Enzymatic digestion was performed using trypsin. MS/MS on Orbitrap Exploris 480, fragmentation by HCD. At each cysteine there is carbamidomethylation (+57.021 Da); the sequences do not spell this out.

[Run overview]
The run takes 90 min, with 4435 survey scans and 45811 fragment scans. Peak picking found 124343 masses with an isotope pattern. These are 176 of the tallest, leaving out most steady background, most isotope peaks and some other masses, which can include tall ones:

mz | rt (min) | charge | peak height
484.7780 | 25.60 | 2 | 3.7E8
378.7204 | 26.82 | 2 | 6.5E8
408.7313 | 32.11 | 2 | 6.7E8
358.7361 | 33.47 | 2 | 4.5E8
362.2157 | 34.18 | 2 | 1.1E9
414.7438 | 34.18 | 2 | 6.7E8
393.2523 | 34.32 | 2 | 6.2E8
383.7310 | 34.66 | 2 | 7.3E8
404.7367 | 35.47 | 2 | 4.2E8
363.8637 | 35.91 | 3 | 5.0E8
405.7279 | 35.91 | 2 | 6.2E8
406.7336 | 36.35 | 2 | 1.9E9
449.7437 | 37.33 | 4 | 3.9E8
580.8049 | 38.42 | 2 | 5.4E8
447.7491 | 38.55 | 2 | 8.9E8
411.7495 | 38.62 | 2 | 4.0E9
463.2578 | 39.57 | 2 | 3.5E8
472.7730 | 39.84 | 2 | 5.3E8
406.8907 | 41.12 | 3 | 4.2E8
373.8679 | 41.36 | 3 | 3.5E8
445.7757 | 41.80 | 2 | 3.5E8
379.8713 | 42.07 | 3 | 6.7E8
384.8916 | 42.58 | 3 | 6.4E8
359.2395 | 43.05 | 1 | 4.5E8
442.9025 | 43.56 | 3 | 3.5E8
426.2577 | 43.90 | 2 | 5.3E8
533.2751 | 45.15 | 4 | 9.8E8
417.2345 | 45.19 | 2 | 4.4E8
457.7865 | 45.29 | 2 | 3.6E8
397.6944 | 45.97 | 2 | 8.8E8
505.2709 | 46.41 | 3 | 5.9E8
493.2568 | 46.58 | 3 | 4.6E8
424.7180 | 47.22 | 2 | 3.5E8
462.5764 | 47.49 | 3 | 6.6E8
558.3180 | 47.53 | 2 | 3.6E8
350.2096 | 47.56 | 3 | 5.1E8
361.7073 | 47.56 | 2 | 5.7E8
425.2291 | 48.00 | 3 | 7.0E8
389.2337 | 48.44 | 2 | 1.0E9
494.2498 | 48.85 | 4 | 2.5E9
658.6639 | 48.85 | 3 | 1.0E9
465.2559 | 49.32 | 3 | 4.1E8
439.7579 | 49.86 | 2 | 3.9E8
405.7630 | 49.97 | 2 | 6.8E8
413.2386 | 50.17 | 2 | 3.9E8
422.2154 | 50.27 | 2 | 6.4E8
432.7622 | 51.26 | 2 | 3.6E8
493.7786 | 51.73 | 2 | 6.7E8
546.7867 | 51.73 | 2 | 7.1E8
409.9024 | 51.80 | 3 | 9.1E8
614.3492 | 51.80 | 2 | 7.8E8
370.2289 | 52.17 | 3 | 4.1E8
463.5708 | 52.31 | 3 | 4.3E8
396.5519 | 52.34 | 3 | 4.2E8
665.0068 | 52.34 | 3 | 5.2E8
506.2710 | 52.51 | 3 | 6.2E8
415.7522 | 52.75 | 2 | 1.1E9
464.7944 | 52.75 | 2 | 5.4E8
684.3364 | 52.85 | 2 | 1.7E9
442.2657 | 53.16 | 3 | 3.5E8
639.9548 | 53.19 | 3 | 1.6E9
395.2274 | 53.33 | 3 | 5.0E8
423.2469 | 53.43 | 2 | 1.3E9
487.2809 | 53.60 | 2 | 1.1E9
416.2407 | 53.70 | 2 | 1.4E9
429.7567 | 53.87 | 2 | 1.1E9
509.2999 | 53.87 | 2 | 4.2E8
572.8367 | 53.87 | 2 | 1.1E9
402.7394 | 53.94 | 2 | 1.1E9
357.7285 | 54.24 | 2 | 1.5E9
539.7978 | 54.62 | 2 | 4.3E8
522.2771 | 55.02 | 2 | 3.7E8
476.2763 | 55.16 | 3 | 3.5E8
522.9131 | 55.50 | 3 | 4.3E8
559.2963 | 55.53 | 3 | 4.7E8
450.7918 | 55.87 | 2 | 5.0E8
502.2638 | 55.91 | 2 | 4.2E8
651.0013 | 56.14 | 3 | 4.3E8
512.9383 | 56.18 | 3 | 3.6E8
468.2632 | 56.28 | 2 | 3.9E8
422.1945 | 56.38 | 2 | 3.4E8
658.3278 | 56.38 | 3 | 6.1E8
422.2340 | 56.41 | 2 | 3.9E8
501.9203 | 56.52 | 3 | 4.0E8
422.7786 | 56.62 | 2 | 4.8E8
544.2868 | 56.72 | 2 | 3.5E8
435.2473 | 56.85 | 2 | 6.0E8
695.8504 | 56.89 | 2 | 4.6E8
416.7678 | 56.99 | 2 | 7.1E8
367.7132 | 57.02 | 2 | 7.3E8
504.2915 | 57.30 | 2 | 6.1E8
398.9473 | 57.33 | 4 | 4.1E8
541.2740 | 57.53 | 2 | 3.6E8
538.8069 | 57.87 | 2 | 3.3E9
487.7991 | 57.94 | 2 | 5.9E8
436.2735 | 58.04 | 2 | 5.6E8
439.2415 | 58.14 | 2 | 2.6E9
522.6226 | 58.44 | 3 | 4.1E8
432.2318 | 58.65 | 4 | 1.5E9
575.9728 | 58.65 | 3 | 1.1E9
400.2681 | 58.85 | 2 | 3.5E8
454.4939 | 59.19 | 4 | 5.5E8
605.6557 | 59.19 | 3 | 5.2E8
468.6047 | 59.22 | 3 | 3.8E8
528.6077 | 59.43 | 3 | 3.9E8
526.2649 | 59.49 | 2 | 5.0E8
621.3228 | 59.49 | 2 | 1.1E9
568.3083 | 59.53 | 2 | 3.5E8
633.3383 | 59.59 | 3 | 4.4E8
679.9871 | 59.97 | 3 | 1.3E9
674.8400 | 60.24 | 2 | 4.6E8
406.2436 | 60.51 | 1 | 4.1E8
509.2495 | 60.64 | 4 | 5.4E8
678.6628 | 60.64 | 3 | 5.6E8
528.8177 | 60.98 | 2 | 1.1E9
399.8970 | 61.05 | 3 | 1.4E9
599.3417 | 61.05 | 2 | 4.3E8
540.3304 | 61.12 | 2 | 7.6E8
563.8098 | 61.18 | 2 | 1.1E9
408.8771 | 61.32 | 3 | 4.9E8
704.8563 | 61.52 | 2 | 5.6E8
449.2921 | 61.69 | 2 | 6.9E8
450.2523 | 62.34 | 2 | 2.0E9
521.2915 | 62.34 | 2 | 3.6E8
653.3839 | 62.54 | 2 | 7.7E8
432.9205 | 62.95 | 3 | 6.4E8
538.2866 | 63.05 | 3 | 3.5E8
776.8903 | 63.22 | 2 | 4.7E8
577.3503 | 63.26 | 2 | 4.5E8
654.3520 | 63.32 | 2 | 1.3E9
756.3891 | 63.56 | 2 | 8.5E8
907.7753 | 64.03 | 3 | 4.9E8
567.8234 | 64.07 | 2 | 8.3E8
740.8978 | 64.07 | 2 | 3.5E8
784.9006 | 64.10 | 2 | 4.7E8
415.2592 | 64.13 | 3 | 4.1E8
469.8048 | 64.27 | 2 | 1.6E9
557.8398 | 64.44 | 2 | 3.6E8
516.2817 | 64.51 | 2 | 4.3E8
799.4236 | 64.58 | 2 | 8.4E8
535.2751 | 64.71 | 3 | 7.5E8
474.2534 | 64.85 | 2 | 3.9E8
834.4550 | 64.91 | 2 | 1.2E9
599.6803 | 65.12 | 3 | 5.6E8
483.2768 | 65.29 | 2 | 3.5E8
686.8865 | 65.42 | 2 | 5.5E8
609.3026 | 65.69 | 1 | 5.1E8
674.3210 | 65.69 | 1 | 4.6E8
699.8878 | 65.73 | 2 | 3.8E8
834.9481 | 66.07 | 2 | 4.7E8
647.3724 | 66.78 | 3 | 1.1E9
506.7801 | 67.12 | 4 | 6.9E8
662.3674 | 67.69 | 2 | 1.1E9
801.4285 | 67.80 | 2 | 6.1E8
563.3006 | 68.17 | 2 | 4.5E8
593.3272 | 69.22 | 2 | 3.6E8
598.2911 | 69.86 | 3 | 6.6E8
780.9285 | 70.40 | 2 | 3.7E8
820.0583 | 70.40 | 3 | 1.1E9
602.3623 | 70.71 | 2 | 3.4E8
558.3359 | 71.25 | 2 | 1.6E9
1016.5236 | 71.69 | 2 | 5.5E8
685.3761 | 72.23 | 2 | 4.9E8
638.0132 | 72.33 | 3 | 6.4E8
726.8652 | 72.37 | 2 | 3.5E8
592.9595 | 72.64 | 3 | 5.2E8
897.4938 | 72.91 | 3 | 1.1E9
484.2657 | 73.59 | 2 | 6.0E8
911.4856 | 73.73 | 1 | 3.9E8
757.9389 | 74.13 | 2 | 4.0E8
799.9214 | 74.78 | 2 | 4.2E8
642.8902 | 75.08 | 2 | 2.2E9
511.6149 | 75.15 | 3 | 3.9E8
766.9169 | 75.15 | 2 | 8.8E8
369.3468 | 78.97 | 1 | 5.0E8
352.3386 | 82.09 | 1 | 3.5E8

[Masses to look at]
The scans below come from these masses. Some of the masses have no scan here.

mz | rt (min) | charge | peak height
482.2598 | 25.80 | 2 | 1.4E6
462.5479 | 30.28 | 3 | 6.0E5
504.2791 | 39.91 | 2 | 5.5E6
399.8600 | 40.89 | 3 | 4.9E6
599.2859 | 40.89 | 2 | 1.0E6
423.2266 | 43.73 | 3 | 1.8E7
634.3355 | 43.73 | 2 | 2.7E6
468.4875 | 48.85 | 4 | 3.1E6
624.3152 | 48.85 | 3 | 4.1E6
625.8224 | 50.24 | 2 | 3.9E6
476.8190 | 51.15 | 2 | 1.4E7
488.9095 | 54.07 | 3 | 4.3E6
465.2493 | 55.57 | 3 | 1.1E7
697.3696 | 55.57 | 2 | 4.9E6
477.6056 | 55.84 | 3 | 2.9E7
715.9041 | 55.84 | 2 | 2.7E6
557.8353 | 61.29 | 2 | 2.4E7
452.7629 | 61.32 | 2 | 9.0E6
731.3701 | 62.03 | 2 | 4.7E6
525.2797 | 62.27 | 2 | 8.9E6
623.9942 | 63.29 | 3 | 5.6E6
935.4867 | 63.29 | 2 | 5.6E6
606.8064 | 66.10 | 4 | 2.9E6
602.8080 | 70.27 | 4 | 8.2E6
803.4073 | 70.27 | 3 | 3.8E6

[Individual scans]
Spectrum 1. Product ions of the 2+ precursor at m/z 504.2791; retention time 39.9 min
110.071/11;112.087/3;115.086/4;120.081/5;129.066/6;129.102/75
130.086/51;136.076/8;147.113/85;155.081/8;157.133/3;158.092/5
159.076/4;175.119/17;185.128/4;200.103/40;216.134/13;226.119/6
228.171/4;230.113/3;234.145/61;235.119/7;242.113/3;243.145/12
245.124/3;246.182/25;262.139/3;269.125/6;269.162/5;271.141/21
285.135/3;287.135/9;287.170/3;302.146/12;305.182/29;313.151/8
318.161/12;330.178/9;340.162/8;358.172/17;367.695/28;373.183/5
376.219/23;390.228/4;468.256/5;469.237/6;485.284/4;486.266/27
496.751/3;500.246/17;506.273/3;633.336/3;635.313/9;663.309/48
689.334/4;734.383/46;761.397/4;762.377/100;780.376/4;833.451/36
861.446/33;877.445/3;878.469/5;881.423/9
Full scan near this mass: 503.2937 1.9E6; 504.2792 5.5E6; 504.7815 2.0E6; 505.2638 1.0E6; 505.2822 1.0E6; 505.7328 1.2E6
Labelled peaks: y1+ +K = 147.113; y2+ +V = 246.182; y6++ = 390.228; b4+ = 500.246; b5+ +Y = 663.309; b6+ +V = 762.377; b7+ +V = 861.446; y1-H2O+ = 129.102; y1-NH3+ = 130.086; y2-H2O+ = 228.171; y7-NH3+ = 877.445; b4-NH3++ = 242.113; b6-NH3++ = 373.183; a5+ = 635.313; a6+ = 734.383; a7+ = 833.451; imm R-NH3 = 112.087; imm Y = 136.076
Candidate: LDRDYVVK
Certainty: 80%
Next best: something unlisted, probability 20%

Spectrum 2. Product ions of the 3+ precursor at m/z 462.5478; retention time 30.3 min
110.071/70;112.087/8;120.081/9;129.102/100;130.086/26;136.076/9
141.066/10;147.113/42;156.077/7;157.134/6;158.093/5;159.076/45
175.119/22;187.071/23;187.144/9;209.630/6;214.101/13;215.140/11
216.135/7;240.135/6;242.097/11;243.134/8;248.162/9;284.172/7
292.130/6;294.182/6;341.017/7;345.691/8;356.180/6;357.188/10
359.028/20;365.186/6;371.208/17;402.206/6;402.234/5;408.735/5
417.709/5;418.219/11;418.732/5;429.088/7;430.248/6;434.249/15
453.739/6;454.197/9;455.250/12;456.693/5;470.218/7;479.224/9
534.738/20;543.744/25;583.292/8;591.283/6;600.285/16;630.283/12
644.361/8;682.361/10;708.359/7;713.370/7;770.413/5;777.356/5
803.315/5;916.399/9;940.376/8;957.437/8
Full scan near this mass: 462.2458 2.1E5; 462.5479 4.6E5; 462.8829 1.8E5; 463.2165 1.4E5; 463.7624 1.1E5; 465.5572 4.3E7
Labelled peaks: y1+ +K = 147.113; y2+ +H = 284.172; y6+ = 713.370; y6++ = 357.188; y8+ +ED = 957.437; y8++ = 479.224; y9++ +E = 543.744; y10++ +L = 600.285; b2+ +DA = 187.071; b8+ = 916.399; y1-H2O+ = 129.102; y1-NH3+ = 130.086; y8-H2O++ = 470.218; y9-H2O++ = 534.738; y10-H2O++ = 591.283; a2+ = 159.076; imm H = 110.071; imm R-NH3 = 112.087
Candidate: DALEEDSRGEHK
Certainty: 99%

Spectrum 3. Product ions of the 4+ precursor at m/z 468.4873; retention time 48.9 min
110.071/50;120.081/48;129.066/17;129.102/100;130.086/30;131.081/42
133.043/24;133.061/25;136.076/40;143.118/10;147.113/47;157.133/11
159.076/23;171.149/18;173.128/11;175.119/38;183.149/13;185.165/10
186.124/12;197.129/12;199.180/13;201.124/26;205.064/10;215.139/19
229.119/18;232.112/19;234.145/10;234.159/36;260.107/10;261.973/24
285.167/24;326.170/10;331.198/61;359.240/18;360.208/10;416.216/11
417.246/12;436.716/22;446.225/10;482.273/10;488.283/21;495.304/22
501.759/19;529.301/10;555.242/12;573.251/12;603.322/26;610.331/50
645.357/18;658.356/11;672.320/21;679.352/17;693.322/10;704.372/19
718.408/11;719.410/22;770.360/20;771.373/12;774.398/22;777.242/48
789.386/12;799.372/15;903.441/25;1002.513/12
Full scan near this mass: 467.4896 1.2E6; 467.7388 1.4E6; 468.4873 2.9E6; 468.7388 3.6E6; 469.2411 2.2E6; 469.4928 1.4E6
Labelled peaks: y1+ +K = 147.113; y2+ +S = 234.145; y3+ +P = 331.198; y4+ +D = 446.225; y6+ +AK = 645.357; y7+ +E = 774.398; y8+ +E = 903.441; y9+ +V = 1002.513; y9++ = 501.759; b2+ +GA = 129.066; b3+ +R = 285.167; b5+ +PI = 495.304; b6+ +D = 610.331; b7+ +C = 770.360; y1-H2O+ = 129.102; y1-NH3+ = 130.086; internal-PID = 326.170; internal-RPID = 482.273; imm C(cam) = 133.043
Candidate: GARPIDCVVEEAKDPSK
Certainty: 99%

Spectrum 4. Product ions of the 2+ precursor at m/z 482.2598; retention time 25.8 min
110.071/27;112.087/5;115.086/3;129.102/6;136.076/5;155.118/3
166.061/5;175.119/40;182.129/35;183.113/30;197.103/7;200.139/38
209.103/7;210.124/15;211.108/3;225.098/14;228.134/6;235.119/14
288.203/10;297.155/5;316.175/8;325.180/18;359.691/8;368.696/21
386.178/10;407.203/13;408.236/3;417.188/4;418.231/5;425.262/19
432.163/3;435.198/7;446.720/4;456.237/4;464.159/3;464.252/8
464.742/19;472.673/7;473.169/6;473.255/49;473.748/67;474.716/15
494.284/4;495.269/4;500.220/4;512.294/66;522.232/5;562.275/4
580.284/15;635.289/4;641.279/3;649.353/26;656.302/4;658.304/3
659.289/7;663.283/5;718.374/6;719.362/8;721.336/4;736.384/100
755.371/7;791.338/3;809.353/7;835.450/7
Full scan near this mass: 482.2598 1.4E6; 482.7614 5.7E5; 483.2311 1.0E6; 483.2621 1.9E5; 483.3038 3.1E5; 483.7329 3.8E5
Labelled peaks: y1+ +R = 175.119; y2+ +I = 288.203; y3+ +H = 425.262; y4+ +S = 512.294; y5+ +H = 649.353; y5++ = 325.180; y6+ +S = 736.384; y6++ = 368.696; y7+ +V = 835.450; y7++ = 418.231; b2+ +QV = 228.134; y3-NH3+ = 408.236; y4-H2O+ = 494.284; y4-NH3+ = 495.269; y5-H2O++ = 316.175; y6-H2O+ = 718.374; y6-NH3+ = 719.362; y6-H2O++ = 359.691; b2-H2O+ = 210.124; b2-NH3+ = 211.108; b3-H2O+ = 297.155; b4-NH3+ = 435.198; b5-NH3+ = 522.232; b6-H2O+ = 658.304; b6-NH3+ = 659.289; a2+ = 200.139; parent-H2O++ = 473.255; parent-NH3++ = 473.748; internal-SH-CO = 197.103; internal-SH = 225.098; imm H = 110.071; imm R-NH3 = 112.087
Candidate: QVSHSHIR
Certainty: 99%

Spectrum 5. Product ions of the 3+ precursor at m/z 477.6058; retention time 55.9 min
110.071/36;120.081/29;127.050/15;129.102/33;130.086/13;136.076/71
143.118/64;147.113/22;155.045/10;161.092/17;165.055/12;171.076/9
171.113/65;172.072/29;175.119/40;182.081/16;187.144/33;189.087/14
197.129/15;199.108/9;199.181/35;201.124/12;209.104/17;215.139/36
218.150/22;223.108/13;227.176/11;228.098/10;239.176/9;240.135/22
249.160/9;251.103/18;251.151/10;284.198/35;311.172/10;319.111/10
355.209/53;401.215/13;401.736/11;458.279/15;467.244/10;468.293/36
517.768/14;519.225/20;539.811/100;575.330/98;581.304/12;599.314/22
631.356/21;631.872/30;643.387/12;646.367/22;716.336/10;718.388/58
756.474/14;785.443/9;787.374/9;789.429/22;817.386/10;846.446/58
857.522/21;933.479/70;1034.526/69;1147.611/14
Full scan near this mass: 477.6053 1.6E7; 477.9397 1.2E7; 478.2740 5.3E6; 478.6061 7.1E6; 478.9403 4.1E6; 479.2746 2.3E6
Labelled peaks: y1+ +K = 147.113; y2+ +A = 218.150; y3+ +H = 355.209; y4+ +L = 468.293; y5+ +Y = 631.356; y6+ +S = 718.388; y7+ +A = 789.429; y8+ +G = 846.446; y9+ +S = 933.479; y9++ = 467.244; y10+ +T = 1034.526; y10++ = 517.768; y11+ +I = 1147.611; b2+ +IG = 171.113; b3+ +I = 284.198; y1-H2O+ = 129.102; y1-NH3+ = 130.086; y2-NH3+ = 201.124; a2+ = 143.118; internal-TS-CO = 161.092; internal-TS-H2O = 171.076; internal-IT-CO = 187.144; internal-TS = 189.087; internal-IT-H2O = 197.129; internal-II-CO = 199.181; internal-HA = 209.104; internal-IT = 215.139; internal-SY-CO = 223.108; internal-II = 227.176; internal-SY = 251.103; internal-LH = 251.151; imm H = 110.071; imm Y = 136.076
Candidate: IGIITSGASYLHAK
Certainty: 99%

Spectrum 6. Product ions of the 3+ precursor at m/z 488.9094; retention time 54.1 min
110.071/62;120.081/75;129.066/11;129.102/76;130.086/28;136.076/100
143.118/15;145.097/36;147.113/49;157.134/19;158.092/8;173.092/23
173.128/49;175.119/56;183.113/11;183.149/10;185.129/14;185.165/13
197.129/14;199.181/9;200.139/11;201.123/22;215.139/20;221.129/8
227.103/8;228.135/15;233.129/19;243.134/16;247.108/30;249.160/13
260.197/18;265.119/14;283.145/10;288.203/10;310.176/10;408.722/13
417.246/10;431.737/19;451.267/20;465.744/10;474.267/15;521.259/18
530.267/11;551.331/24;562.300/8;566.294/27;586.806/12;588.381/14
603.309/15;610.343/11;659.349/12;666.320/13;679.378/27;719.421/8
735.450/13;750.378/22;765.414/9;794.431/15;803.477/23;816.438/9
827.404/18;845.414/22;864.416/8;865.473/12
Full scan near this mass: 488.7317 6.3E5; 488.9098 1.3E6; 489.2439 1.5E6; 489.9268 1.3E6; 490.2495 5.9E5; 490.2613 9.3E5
Labelled peaks: y1+ +R = 175.119; y2+ +I = 288.203; y3+ +Y = 451.267; y4+ +D = 566.294; y5+ +L = 679.378; y6+ +H = 816.438; y6++ = 408.722; y7++ +N = 465.744; y8++ +E = 530.267; y9++ +L = 586.806; y1-NH3+ = 158.092; y8-H2O++ = 521.259; a2+ = 265.119; imm H = 110.071; imm Y = 136.076
Candidate: EYLENHLDYIR
Certainty: 99%

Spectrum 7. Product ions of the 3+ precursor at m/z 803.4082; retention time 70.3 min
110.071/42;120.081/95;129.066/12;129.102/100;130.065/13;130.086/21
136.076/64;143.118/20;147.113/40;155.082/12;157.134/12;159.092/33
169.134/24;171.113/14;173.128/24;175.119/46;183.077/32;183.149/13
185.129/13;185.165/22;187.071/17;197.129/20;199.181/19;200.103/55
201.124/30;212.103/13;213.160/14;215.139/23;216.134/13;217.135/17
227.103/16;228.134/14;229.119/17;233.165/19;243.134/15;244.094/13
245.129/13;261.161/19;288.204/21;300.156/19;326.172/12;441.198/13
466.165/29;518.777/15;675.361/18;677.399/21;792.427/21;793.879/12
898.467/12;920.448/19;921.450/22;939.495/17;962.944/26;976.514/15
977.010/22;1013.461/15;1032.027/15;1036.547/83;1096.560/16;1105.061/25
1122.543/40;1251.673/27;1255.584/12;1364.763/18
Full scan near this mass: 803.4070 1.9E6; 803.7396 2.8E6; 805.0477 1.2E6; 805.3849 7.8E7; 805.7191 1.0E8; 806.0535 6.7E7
Labelled peaks: y1+ +R = 175.119; y2+ +L = 288.204; y5+ +LFE = 677.399; y6+ +D = 792.427; y7+ +F = 939.495; y8+ +P = 1036.547; y8++ = 518.777; y10+ +SK = 1251.673; y11+ +I = 1364.763; y14++ +MHY = 898.467; y16++ +GV = 976.514; y18++ +EQ = 1105.061; b2+ +AQ = 200.103; b8++ = 441.198; y17-NH3++ = 1032.027; b2-NH3+ = 183.077; internal-IS-CO = 173.128; internal-IS = 201.124; internal-EL-CO = 215.139; internal-SK = 216.134; internal-PF-CO = 217.135; internal-DL = 229.119; internal-LF-CO = 233.165; internal-EL = 243.134; internal-PF = 245.129; internal-LF = 261.161; imm H = 110.071; imm F = 120.081; imm Y = 136.076; y16++ iso1 = 977.010
Candidate: AQEQGVMHYISKPFDLFELR
Certainty: 99%

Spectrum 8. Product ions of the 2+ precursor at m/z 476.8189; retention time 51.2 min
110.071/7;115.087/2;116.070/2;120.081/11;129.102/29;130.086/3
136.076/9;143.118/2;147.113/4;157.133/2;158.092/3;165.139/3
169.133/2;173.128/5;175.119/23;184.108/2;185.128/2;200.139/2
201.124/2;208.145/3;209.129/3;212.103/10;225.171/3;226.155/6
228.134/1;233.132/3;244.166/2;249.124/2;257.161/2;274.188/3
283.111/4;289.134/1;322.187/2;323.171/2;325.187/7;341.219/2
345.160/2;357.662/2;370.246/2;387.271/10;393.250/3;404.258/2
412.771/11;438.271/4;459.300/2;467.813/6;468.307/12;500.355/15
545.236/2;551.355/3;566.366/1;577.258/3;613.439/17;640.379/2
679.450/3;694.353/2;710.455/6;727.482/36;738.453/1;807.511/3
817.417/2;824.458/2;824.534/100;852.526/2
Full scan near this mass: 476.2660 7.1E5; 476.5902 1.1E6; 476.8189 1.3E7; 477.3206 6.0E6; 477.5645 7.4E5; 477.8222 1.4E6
Labelled peaks: y1+ +R = 175.119; y2+ +V = 274.188; y3+ +L = 387.271; y4+ +L = 500.355; y5+ +L = 613.439; y6+ +N = 727.482; y7+ +P = 824.534; y7++ = 412.771; b2+ +KP = 226.155; b5+ +NLL = 566.366; b6+ +L = 679.450; y1-NH3+ = 158.092; y2-NH3+ = 257.161; y3-NH3+ = 370.246; y6-NH3+ = 710.455; y7-NH3+ = 807.511; y7-NH3++ = 404.258; b2-H2O+ = 208.145; b2-NH3+ = 209.129; b3-H2O+ = 322.187; b3-NH3+ = 323.171; parent-H2O++ = 467.813; parent-NH3++ = 468.307; internal-PN-CO = 184.108; internal-NL-CO = 200.139; internal-PN = 212.103; internal-NL = 228.134; internal-PNL = 325.187; internal-NLL = 341.219; internal-PNLL = 438.271; internal-PNLLL = 551.355
Candidate: KPNLLLVR
Certainty: 99%

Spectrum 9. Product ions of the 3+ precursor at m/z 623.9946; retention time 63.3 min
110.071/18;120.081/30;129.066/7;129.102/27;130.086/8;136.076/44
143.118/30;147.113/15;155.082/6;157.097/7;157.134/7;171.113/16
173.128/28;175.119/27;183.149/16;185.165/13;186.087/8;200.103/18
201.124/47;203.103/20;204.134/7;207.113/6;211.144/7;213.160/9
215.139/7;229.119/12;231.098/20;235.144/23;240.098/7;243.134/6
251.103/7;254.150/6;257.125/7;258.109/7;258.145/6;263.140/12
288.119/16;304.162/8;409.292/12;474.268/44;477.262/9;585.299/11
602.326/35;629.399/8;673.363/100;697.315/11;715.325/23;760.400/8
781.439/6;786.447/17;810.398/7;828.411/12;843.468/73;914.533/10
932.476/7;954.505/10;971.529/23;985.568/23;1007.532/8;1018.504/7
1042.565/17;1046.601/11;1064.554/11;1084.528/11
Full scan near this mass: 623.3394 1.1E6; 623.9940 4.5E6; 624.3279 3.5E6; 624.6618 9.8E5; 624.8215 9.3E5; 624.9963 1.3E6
Labelled peaks: y1+ +R = 175.119; y2+ +E = 304.162; y4+ +GI = 474.268; y5+ +Q = 602.326; y6+ +A = 673.363; y7+ +I = 786.447; y8+ +G = 843.468; y9+ +Q = 971.529; y10+ +A = 1042.565; b2+ +TE = 231.098; b3+ +G = 288.119; b7+ = 715.325; b8+ +L = 828.411; b11+ +AQG = 1084.528; y5-NH3+ = 585.299; y9-NH3+ = 954.505; y9-H2O++ = 477.262; b7-H2O+ = 697.315; b8-H2O+ = 810.398; a2+ = 203.103; internal-GI-CO = 143.118; internal-GI = 171.113; internal-QG = 186.087; internal-AQ = 200.103; internal-IE-CO = 215.139; internal-EQ-H2O = 240.098; internal-IE = 243.134; internal-AQG = 257.125; internal-EQ = 258.109
Candidate: TEGIEQGLAQGIAQGIER
Certainty: 99%

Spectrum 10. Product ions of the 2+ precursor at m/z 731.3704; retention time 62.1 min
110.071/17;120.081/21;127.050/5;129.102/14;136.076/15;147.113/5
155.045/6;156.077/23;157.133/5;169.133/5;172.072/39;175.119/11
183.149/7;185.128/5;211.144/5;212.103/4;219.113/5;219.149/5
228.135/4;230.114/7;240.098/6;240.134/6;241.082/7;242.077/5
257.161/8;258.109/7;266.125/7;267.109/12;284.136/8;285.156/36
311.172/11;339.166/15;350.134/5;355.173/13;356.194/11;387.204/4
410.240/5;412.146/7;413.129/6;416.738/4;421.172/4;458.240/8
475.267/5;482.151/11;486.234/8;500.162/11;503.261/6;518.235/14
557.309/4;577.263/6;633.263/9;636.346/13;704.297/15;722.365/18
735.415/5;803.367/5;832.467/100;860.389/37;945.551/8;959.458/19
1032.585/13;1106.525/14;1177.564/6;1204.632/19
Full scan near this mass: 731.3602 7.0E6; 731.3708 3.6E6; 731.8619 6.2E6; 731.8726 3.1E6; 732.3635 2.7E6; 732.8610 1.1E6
Labelled peaks: y1+ +R = 175.119; y6+ = 636.346; y7+ +V = 735.415; y8+ +P = 832.467; y8++ = 416.738; y9+ +L = 945.551; y10+ +S = 1032.585; y12+ +GD = 1204.632; b2+ +QE = 258.109; b2-H2O+ = 240.098; b2-NH3+ = 241.082; b4-H2O+ = 412.146; b4-NH3+ = 413.129; b5-NH3+ = 500.162; a2+ = 230.114; parent-H2O++ = 722.365; imm F = 120.081
Candidate: QEGDSLPVSAFVGR
Certainty: 99%

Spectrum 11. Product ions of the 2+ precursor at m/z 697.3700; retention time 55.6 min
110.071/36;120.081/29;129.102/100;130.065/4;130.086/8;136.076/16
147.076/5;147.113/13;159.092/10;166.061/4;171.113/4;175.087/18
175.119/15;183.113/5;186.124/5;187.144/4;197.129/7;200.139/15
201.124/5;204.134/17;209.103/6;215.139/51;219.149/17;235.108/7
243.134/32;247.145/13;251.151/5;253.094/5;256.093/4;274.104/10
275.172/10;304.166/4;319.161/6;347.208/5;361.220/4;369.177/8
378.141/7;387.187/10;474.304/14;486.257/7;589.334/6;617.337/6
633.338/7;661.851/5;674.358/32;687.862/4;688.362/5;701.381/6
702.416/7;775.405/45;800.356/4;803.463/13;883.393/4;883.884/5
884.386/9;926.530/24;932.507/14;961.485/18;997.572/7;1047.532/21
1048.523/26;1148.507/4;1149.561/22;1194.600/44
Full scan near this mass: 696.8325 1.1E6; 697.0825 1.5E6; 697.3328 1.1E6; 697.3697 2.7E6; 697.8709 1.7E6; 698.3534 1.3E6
Labelled peaks: y1+ +R = 175.119; y3+ +SV = 361.220; y4+ +L = 474.304; y5+ +D = 589.334; y6+ +I = 702.416; y7+ +T = 803.463; y8+ +E = 932.507; y9+ +D = 1047.532; y10+ +F = 1194.600; y11++ +K = 661.851; b2+ +AK = 200.139; b3+ +F = 347.208; b2-NH3+ = 183.113; parent-H2O++ = 688.362; imm F = 120.081
Candidate: AKFDETIDLSVR
Certainty: 99%

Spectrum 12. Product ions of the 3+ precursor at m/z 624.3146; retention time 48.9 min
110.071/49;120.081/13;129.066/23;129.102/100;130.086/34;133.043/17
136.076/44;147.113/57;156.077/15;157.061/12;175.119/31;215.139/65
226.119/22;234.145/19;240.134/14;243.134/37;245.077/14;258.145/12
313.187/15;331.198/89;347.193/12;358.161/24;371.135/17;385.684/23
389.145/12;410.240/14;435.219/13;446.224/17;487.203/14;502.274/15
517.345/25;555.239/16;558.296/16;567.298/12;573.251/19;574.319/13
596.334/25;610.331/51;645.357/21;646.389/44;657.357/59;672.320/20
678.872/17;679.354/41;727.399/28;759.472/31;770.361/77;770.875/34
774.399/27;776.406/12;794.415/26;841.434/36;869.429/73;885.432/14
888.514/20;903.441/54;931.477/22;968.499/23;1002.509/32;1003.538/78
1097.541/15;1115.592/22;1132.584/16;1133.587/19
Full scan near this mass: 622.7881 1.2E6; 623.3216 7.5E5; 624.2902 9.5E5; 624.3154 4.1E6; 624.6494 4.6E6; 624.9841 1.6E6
The same neutral mass as scan 3, in a different charge state and at about the same time. The peaks in common include that scan's y1+, y2+, y3+, y4+, y6+, y7+, y8+ and y9+.
Labelled peaks: y1+ +K = 147.113; y2+ +S = 234.145; y3+ +P = 331.198; y4+ +D = 446.224; y5+ +K = 574.319; y6+ +A = 645.357; y7+ +E = 774.399; y8+ +E = 903.441; y9+ +V = 1002.509; b2+ +GA = 129.066; b6+ = 610.331; b7+ +C = 770.361; b7++ = 385.684; b8+ +V = 869.429; b8++ = 435.219; b9+ +V = 968.499; b10+ +E = 1097.541; b14++ = 770.875; y1-H2O+ = 129.102; y1-NH3+ = 130.086; y3-H2O+ = 313.187; y8-H2O+ = 885.432; a8+ = 841.434; internal-VEE = 358.161; imm C(cam) = 133.043
Candidate: GARPIDCVVEEAKDPSK
Certainty: 99%

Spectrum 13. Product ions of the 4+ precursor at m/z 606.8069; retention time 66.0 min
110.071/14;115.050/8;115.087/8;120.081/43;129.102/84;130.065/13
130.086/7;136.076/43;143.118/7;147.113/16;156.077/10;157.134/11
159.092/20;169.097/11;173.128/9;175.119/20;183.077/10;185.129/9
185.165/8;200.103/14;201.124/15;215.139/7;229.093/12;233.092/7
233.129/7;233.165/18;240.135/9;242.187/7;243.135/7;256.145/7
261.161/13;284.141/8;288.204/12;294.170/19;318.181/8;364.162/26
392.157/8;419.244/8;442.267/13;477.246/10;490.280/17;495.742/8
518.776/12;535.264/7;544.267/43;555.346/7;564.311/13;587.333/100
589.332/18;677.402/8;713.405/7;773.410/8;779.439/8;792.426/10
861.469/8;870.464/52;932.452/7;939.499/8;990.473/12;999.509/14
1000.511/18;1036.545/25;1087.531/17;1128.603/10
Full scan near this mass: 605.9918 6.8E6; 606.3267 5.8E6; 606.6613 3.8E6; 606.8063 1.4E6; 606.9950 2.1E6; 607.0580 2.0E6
Compared with scan 7, this peptide measures about 16.00 Da heavier. The peaks in common include that scan's b2+, y1+, y2+, y5+, y6+, y7+, y8+ and y8++.
Labelled peaks: y1+ +R = 175.119; y2+ +L = 288.204; y4+ +FE = 564.311; y5+ +L = 677.402; y6+ +D = 792.426; y7+ +F = 939.499; y8+ +P = 1036.545; y8++ = 518.776; b2+ +AQ = 200.103; b2-NH3+ = 183.077; imm H = 110.071; imm F = 120.081; imm Y = 136.076
Candidate: AQEQGVM[Oxidation]HYISKPFDLFELR
Certainty: 90%
Likely also present: GGGGYLAIKEPWPAMLR, 3+, precursor 605.99. Ions: b2+ = 115.050; b4+ = 229.093; b5+ = 392.157; y3+ = 419.244; y4+ = 490.280; y5+ = 587.333; y6+ = 773.410; y7+ = 870.464; y8+ = 999.509

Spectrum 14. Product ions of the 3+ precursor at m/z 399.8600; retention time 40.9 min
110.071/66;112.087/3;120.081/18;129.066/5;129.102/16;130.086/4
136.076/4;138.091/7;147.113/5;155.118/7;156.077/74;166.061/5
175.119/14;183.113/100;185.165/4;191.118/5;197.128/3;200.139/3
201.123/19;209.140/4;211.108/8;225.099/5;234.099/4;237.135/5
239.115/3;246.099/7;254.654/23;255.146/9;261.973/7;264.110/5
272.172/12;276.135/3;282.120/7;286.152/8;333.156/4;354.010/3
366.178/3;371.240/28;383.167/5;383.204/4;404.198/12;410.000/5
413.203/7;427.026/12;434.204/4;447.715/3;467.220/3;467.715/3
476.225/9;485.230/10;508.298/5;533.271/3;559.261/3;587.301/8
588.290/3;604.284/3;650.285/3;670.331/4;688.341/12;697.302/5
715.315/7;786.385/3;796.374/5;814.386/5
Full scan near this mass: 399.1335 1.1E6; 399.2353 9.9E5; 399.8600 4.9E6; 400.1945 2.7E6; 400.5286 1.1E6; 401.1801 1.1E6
Labelled peaks: y1+ +H = 156.077; y2+ +V = 255.146; y3+ +Q = 383.204; y6+ +TGF = 688.341; y7++ +H = 413.203; y9++ +GS = 485.230; y2-H2O+ = 237.135; y3-NH3+ = 366.178; y6-H2O+ = 670.331; y7-H2O++ = 404.198; y8-H2O++ = 447.715; y9-H2O++ = 476.225; b2-H2O+ = 211.108; b7-H2O+ = 650.285; a2+ = 201.123; internal-SH = 225.099; internal-HT = 239.115; internal-GSH-H2O = 264.110; internal-FQ = 276.135; internal-GSH = 282.120; internal-GFQ = 333.156; internal-GSHT = 383.167; internal-TGFQ = 434.204; imm H = 110.071; imm F = 120.081
Candidate: EVGSHTGFQVH
Certainty: 99%

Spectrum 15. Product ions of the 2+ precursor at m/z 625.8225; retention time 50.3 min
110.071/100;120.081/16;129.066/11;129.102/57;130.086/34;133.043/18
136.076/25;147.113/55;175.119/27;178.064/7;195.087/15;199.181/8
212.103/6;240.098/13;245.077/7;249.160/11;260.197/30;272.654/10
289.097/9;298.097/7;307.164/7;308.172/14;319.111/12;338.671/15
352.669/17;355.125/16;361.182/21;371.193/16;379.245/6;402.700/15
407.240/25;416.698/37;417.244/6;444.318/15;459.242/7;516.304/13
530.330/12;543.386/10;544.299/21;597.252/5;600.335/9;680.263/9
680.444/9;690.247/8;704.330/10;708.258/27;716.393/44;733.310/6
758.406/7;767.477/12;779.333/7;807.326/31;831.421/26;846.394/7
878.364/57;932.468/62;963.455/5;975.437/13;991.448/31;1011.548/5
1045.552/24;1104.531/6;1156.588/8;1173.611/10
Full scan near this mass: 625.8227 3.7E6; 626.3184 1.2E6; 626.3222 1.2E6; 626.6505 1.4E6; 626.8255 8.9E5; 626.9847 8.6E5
Labelled peaks: y1+ +K = 147.113; y2+ +L = 260.197; y4+ +AI = 444.318; y5+ +V = 543.386; y6+ +H = 680.444; y7+ +S = 767.477; y9+ +DE = 1011.548; b2+ +[Gln->pyro-Glu]-QQ = 240.098; b3+ +D = 355.125; b6+ +ESH = 708.258; b7+ +V = 807.326; b8+ +A = 878.364; b9+ +I = 991.448; b10+ +L = 1104.531; y1-H2O+ = 129.102; y1-NH3+ = 130.086; b6-H2O+ = 690.247; a2+ = 212.103; a6+ = 680.263; a7+ = 779.333; a9+ = 963.455; internal-HVA = 308.172; imm H = 110.071
Candidate: [Gln->pyro-Glu]-QQDESHVAILK
Certainty: 99%

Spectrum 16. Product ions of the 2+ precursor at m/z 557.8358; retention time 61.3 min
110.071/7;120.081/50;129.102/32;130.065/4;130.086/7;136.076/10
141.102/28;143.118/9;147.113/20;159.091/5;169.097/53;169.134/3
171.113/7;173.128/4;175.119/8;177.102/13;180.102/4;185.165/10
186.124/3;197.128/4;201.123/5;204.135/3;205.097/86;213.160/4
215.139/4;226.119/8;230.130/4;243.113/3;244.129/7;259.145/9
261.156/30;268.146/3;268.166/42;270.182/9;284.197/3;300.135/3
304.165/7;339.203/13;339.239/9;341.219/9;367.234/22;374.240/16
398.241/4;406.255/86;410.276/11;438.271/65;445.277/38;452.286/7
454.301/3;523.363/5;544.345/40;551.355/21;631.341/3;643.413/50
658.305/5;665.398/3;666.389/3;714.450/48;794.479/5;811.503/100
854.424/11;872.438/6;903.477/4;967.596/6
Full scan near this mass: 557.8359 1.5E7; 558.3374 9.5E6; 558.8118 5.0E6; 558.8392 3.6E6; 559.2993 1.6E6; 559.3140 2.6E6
Labelled peaks: y1+ +K = 147.113; y2+ +N = 261.156; y3+ +I = 374.240; y4+ +A = 445.277; y5+ +V = 544.345; y6+ +V = 643.413; y7+ +A = 714.450; y8+ +P = 811.503; y8++ = 406.255; y10+ +GV = 967.596; b2+ +FG = 205.097; b3+ +V = 304.165; y1-H2O+ = 129.102; y1-NH3+ = 130.086; y2-NH3+ = 244.129; y8-NH3+ = 794.479; a2+ = 177.102; internal-PA-CO = 141.102; internal-AV-CO = 143.118; internal-PA = 169.097; internal-VP-CO = 169.134; internal-AV = 171.113; internal-VP = 197.128; internal-VPA = 268.166; internal-AVV = 270.182; internal-VAI = 284.197; internal-AVVA = 341.219; internal-VPAV = 367.234; internal-VAIN = 398.241; internal-PAVVA = 438.271; internal-PAVVAI = 551.355; imm F = 120.081
Candidate: FGVPAVVAINK
Certainty: 99%

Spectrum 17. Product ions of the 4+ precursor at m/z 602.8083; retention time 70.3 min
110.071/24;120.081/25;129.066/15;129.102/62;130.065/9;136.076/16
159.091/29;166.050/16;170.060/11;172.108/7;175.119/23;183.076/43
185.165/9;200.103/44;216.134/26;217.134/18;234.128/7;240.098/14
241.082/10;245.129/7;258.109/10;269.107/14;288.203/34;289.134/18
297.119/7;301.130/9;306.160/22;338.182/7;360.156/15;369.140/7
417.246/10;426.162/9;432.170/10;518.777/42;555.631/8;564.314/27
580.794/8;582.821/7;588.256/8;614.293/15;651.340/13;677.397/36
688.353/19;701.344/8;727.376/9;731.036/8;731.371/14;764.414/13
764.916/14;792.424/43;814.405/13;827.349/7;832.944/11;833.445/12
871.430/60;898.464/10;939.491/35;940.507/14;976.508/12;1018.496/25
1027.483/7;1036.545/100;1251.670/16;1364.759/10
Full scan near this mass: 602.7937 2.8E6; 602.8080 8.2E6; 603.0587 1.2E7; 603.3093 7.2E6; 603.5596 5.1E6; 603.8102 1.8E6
The same neutral mass as scan 7, in a different charge state and at about the same time. The peaks in common include scan 7's y6+, y7+, y8+, y8++, y10+, y11+, y14++ and y16++.
Labelled peaks: y1+ +R = 175.119; y2+ +L = 288.203; y3+ +E = 417.246; y4+ +F = 564.314; y5+ +L = 677.397; y6+ +D = 792.424; y7+ +F = 939.491; y8+ +P = 1036.545; y8++ = 518.777; y9++ +K = 582.821; y10+ +S = 1251.670; y11+ +I = 1364.759; y12++ +Y = 764.414; y13++ +H = 832.944; y13+++ = 555.631; y14++ +M = 898.464; y16++ +GV = 976.508; y16+++ = 651.340; b2+ +AQ = 200.103; b2-NH3+ = 183.076; a2+ = 172.108; internal-SK = 216.134; internal-PF-CO = 217.134; internal-QE-H2O = 240.098; internal-PF = 245.129; internal-QE = 258.109; internal-MH = 269.107; internal-HY = 301.130; internal-PFD = 360.156; internal-MHY = 432.170; imm H = 110.071; imm F = 120.081; imm Y = 136.076; y12++ iso1 = 764.916; y13++ iso1 = 833.445
Candidate: AQEQGVMHYISKPFDLFELR
Certainty: 99%
Likely also present: WFGSIFEYR, 2+, precursor 602.79. Ions: y2+ = 338.182; y4+ = 614.293; y5+ = 727.376; y6+ = 814.405; y7+ = 871.430; y8+ = 1018.496

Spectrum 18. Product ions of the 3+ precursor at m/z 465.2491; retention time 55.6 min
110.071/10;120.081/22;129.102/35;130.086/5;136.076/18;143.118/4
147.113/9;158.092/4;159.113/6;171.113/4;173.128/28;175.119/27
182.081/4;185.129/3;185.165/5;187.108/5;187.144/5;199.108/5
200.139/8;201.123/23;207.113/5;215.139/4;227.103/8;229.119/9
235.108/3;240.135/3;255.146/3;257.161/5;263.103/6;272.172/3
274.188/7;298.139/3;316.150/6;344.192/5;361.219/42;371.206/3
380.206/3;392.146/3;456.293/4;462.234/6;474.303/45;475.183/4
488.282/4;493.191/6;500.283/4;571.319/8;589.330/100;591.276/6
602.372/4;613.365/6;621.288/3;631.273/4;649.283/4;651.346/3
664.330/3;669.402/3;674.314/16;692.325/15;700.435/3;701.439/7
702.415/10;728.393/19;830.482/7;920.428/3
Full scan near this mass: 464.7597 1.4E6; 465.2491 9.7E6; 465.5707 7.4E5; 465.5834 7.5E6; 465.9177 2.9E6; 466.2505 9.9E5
Same neutral mass as scan 11, in a different charge state and at about the same time. Shared peaks include that scan's b2+, y1+, y3+, y4+, y5+ and y6+.
Labelled peaks: y1+ +R = 175.119; y2+ +V = 274.188; y3+ +S = 361.219; y4+ +L = 474.303; y5+ +D = 589.330; y6+ +I = 702.415; b2+ +AK = 200.139; b4+ +FD = 462.234; b5+ +E = 591.276; b6+ +T = 692.325; b8+ +ID = 920.428; y1-NH3+ = 158.092; y2-NH3+ = 257.161; y3-NH3+ = 344.192; y4-H2O+ = 456.293; y5-H2O+ = 571.319; b6-H2O+ = 674.314; a6+ = 664.330; internal-SV-CO = 159.113; internal-LS-CO = 173.128; internal-SV = 187.108; internal-TI-CO = 187.144; internal-LS = 201.123; internal-TI = 215.139; internal-ID = 229.119; internal-FD-CO = 235.108; internal-FD = 263.103; internal-DLS-H2O = 298.139; internal-DLS = 316.150; internal-FDE = 392.146; internal-FDET = 493.191; imm F = 120.081
Candidate: AKFDETIDLSVR
Certainty: 98%

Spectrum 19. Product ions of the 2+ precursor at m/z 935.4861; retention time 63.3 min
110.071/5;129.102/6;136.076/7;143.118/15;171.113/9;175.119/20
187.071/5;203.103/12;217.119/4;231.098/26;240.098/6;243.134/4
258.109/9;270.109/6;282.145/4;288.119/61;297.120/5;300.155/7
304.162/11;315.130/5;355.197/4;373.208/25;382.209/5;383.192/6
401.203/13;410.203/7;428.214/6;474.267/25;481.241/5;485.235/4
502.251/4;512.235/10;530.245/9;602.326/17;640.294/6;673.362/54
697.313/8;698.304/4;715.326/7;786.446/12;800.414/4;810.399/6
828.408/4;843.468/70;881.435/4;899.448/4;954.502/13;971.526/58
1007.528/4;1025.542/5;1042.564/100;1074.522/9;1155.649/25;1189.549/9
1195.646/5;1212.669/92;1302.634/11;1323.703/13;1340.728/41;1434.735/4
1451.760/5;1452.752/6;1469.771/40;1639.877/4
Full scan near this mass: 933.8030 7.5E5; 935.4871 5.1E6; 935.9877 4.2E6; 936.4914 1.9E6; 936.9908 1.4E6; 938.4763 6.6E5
Same neutral mass as scan 9, in a different charge state and at about the same time. Shared peaks include scan 9's y2+, y4+, y5+, y6+, y7+, y8+, y9+ and y10+.
Labelled peaks: y1+ +R = 175.119; y2+ +E = 304.162; y4+ +GI = 474.267; y5+ +Q = 602.326; y6+ +A = 673.362; y7+ +I = 786.446; y8+ +G = 843.468; y9+ +Q = 971.526; y10+ +A = 1042.564; y11+ +L = 1155.649; y12+ +G = 1212.669; y13+ +Q = 1340.728; y14+ +E = 1469.771; y16+ +GI = 1639.877; b2+ +TE = 231.098; b3+ +G = 288.119; b4+ +I = 401.203; b5+ +E = 530.245; b7+ +QG = 715.326; b8+ +L = 828.408; b9+ +A = 899.448; y9-NH3+ = 954.502; y10-NH3+ = 1025.542; y12-NH3+ = 1195.646; y13-NH3+ = 1323.703; y14-H2O+ = 1451.760; y14-NH3+ = 1452.752; b3-H2O+ = 270.109; b4-H2O+ = 383.192; b5-H2O+ = 512.235; b6-H2O+ = 640.294; b7-H2O+ = 697.313; b7-NH3+ = 698.304; b8-H2O+ = 810.399; b9-H2O+ = 881.435; a2+ = 203.103; a4+ = 373.208; a5+ = 502.251; a8+ = 800.414; internal-GI-CO = 143.118; internal-GI = 171.113; internal-EG = 187.071; internal-EQ-H2O = 240.098; internal-IE = 243.134; internal-EQ = 258.109; internal-EGI-H2O = 282.145; internal-EQG-H2O = 297.120; internal-EGI = 300.155; internal-EQG = 315.130; internal-GIEQ = 428.214
Candidate: TEGIEQGLAQGIAQGIER
Certainty: 99%

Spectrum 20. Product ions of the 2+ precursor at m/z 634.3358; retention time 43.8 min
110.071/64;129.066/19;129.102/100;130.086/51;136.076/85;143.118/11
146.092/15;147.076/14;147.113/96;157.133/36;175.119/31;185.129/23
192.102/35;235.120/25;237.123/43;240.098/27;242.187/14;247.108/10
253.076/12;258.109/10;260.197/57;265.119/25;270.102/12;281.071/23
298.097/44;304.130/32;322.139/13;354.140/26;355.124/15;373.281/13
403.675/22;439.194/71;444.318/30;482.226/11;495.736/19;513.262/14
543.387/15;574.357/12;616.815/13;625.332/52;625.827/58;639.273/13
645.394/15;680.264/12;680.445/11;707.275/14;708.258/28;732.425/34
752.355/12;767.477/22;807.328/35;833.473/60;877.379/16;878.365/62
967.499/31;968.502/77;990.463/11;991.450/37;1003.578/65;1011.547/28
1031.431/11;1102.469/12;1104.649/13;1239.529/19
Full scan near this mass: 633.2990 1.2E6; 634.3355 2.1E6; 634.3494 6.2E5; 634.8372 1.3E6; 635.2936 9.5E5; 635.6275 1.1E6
Against scan 15, this peptide measures about 17.03 Da heavier. Recurring here: that scan's y1+, y2+, y4+, y5+, y6+, y7+ and y9+.
Labelled peaks: y1+ +K = 147.113; y2+ +L = 260.197; y3+ +I = 373.281; y4+ +A = 444.318; y5+ +V = 543.387; y6+ +H = 680.445; y7+ +S = 767.477; y9+ +DE = 1011.547; y1-H2O+ = 129.102; y1-NH3+ = 130.086; y2-H2O+ = 242.187; b2-NH3+ = 240.098; b3-H2O+ = 354.140; b3-NH3+ = 355.124; b6-H2O+ = 707.275; b6-NH3+ = 708.258; b7-NH3+ = 807.328; b7-H2O++ = 403.675; b8-H2O+ = 877.379; b8-NH3+ = 878.365; b8-H2O++ = 439.194; b9-H2O+ = 990.463; b9-NH3+ = 991.450; b9-H2O++ = 495.736; parent-H2O++ = 625.332; parent-NH3++ = 625.827; imm H = 110.071
Candidate: QQDESHVAILK
Certainty: 99%
Likely also present: ALM[Oxidation]PHVHAYEEQYGDK, 3+, precursor 635.29. Ions: b2+ = 185.129; y4+ = 482.226; y8+ = 1031.431; y9+ = 1102.469; y10+ = 1239.529

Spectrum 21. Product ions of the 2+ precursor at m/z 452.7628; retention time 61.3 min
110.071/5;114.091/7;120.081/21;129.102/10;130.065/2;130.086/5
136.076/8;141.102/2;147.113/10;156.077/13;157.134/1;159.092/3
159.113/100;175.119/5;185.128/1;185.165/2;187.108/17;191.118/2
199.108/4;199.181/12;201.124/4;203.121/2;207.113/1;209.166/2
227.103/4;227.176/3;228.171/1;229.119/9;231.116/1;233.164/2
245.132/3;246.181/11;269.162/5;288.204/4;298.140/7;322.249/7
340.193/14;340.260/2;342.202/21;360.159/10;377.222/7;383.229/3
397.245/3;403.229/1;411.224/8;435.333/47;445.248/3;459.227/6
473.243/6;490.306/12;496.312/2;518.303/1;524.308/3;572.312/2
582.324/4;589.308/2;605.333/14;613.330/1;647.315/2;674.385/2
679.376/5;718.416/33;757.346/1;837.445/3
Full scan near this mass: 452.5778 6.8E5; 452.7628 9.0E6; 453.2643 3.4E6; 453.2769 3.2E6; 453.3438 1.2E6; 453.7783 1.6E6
Labelled peaks: y1+ +K = 147.113; y2+ +V = 246.181; y3+ +M = 377.222; y4+ +L = 490.306; y5+ +D = 605.333; y6+ +I = 718.416; b2+ +SV = 187.108; y1-H2O+ = 129.102; y1-NH3+ = 130.086; y2-H2O+ = 228.171; a2+ = 159.113; internal-ID-CO = 201.124; internal-MV-CO = 203.121; internal-ID = 229.119; internal-MV = 231.116; internal-LM = 245.132; internal-IDL = 342.202; internal-DLM = 360.159; internal-DLMV = 459.227; internal-IDLM = 473.243
Candidate: SVIDLMVK
Certainty: 99%

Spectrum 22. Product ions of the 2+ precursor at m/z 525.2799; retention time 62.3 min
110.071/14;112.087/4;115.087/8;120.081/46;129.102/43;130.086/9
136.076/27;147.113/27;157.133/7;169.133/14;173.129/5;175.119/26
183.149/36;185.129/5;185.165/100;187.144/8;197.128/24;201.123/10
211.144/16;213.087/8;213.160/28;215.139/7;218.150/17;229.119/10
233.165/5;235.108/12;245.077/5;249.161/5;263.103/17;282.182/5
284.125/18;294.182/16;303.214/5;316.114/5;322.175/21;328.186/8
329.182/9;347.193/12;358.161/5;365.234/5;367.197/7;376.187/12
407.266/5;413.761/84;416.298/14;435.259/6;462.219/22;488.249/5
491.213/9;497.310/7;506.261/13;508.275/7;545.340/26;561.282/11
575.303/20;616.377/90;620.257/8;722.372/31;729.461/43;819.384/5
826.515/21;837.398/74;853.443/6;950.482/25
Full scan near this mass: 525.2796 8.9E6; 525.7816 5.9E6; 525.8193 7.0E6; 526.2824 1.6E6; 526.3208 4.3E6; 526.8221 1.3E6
Labelled peaks: y1+ +K = 147.113; y2+ +A = 218.150; y3+ +E = 347.193; y4+ +D = 462.219; y5+ +L = 575.303; y6+ +F = 722.372; y7+ +D = 837.398; y8+ +L = 950.482; b2+ +VL = 213.160; b3+ +D = 328.186; y1-H2O+ = 129.102; y1-NH3+ = 130.086; y2-NH3+ = 201.123; y3-H2O+ = 329.182; y7-H2O+ = 819.384; a2+ = 185.165; internal-DEA = 316.114; internal-LDE = 358.161; internal-LDF = 376.187; internal-DFLD = 491.213; imm F = 120.081
Candidate: VLDFLDEAK
Certainty: 99%

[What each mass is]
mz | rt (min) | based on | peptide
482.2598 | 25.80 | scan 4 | QVSHSHIR
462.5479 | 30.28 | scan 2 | DALEEDSRGEHK
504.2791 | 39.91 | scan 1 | LDRDYVVK (uncertain)
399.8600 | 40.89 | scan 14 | EVGSHTGFQVH
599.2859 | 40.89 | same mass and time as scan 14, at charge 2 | EVGSHTGFQVH
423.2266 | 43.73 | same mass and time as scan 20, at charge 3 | QQDESHVAILK
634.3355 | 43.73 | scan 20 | QQDESHVAILK
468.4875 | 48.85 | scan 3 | GARPIDCVVEEAKDPSK
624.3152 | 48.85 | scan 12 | GARPIDCVVEEAKDPSK
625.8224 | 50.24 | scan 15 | [Gln->pyro-Glu]-QQDESHVAILK
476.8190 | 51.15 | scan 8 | KPNLLLVR
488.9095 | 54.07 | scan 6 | EYLENHLDYIR
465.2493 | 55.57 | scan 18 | AKFDETIDLSVR
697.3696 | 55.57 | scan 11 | AKFDETIDLSVR
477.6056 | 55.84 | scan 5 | IGIITSGASYLHAK
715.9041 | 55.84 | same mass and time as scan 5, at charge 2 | IGIITSGASYLHAK
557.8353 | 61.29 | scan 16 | FGVPAVVAINK
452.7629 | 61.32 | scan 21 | SVIDLMVK
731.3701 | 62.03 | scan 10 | QEGDSLPVSAFVGR
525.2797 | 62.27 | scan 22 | VLDFLDEAK
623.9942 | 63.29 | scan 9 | TEGIEQGLAQGIAQGIER
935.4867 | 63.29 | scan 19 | TEGIEQGLAQGIAQGIER
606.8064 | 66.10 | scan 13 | AQEQGVM[Oxidation]HYISKPFDLFELR
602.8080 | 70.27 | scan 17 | AQEQGVMHYISKPFDLFELR
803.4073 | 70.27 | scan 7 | AQEQGVMHYISKPFDLFELR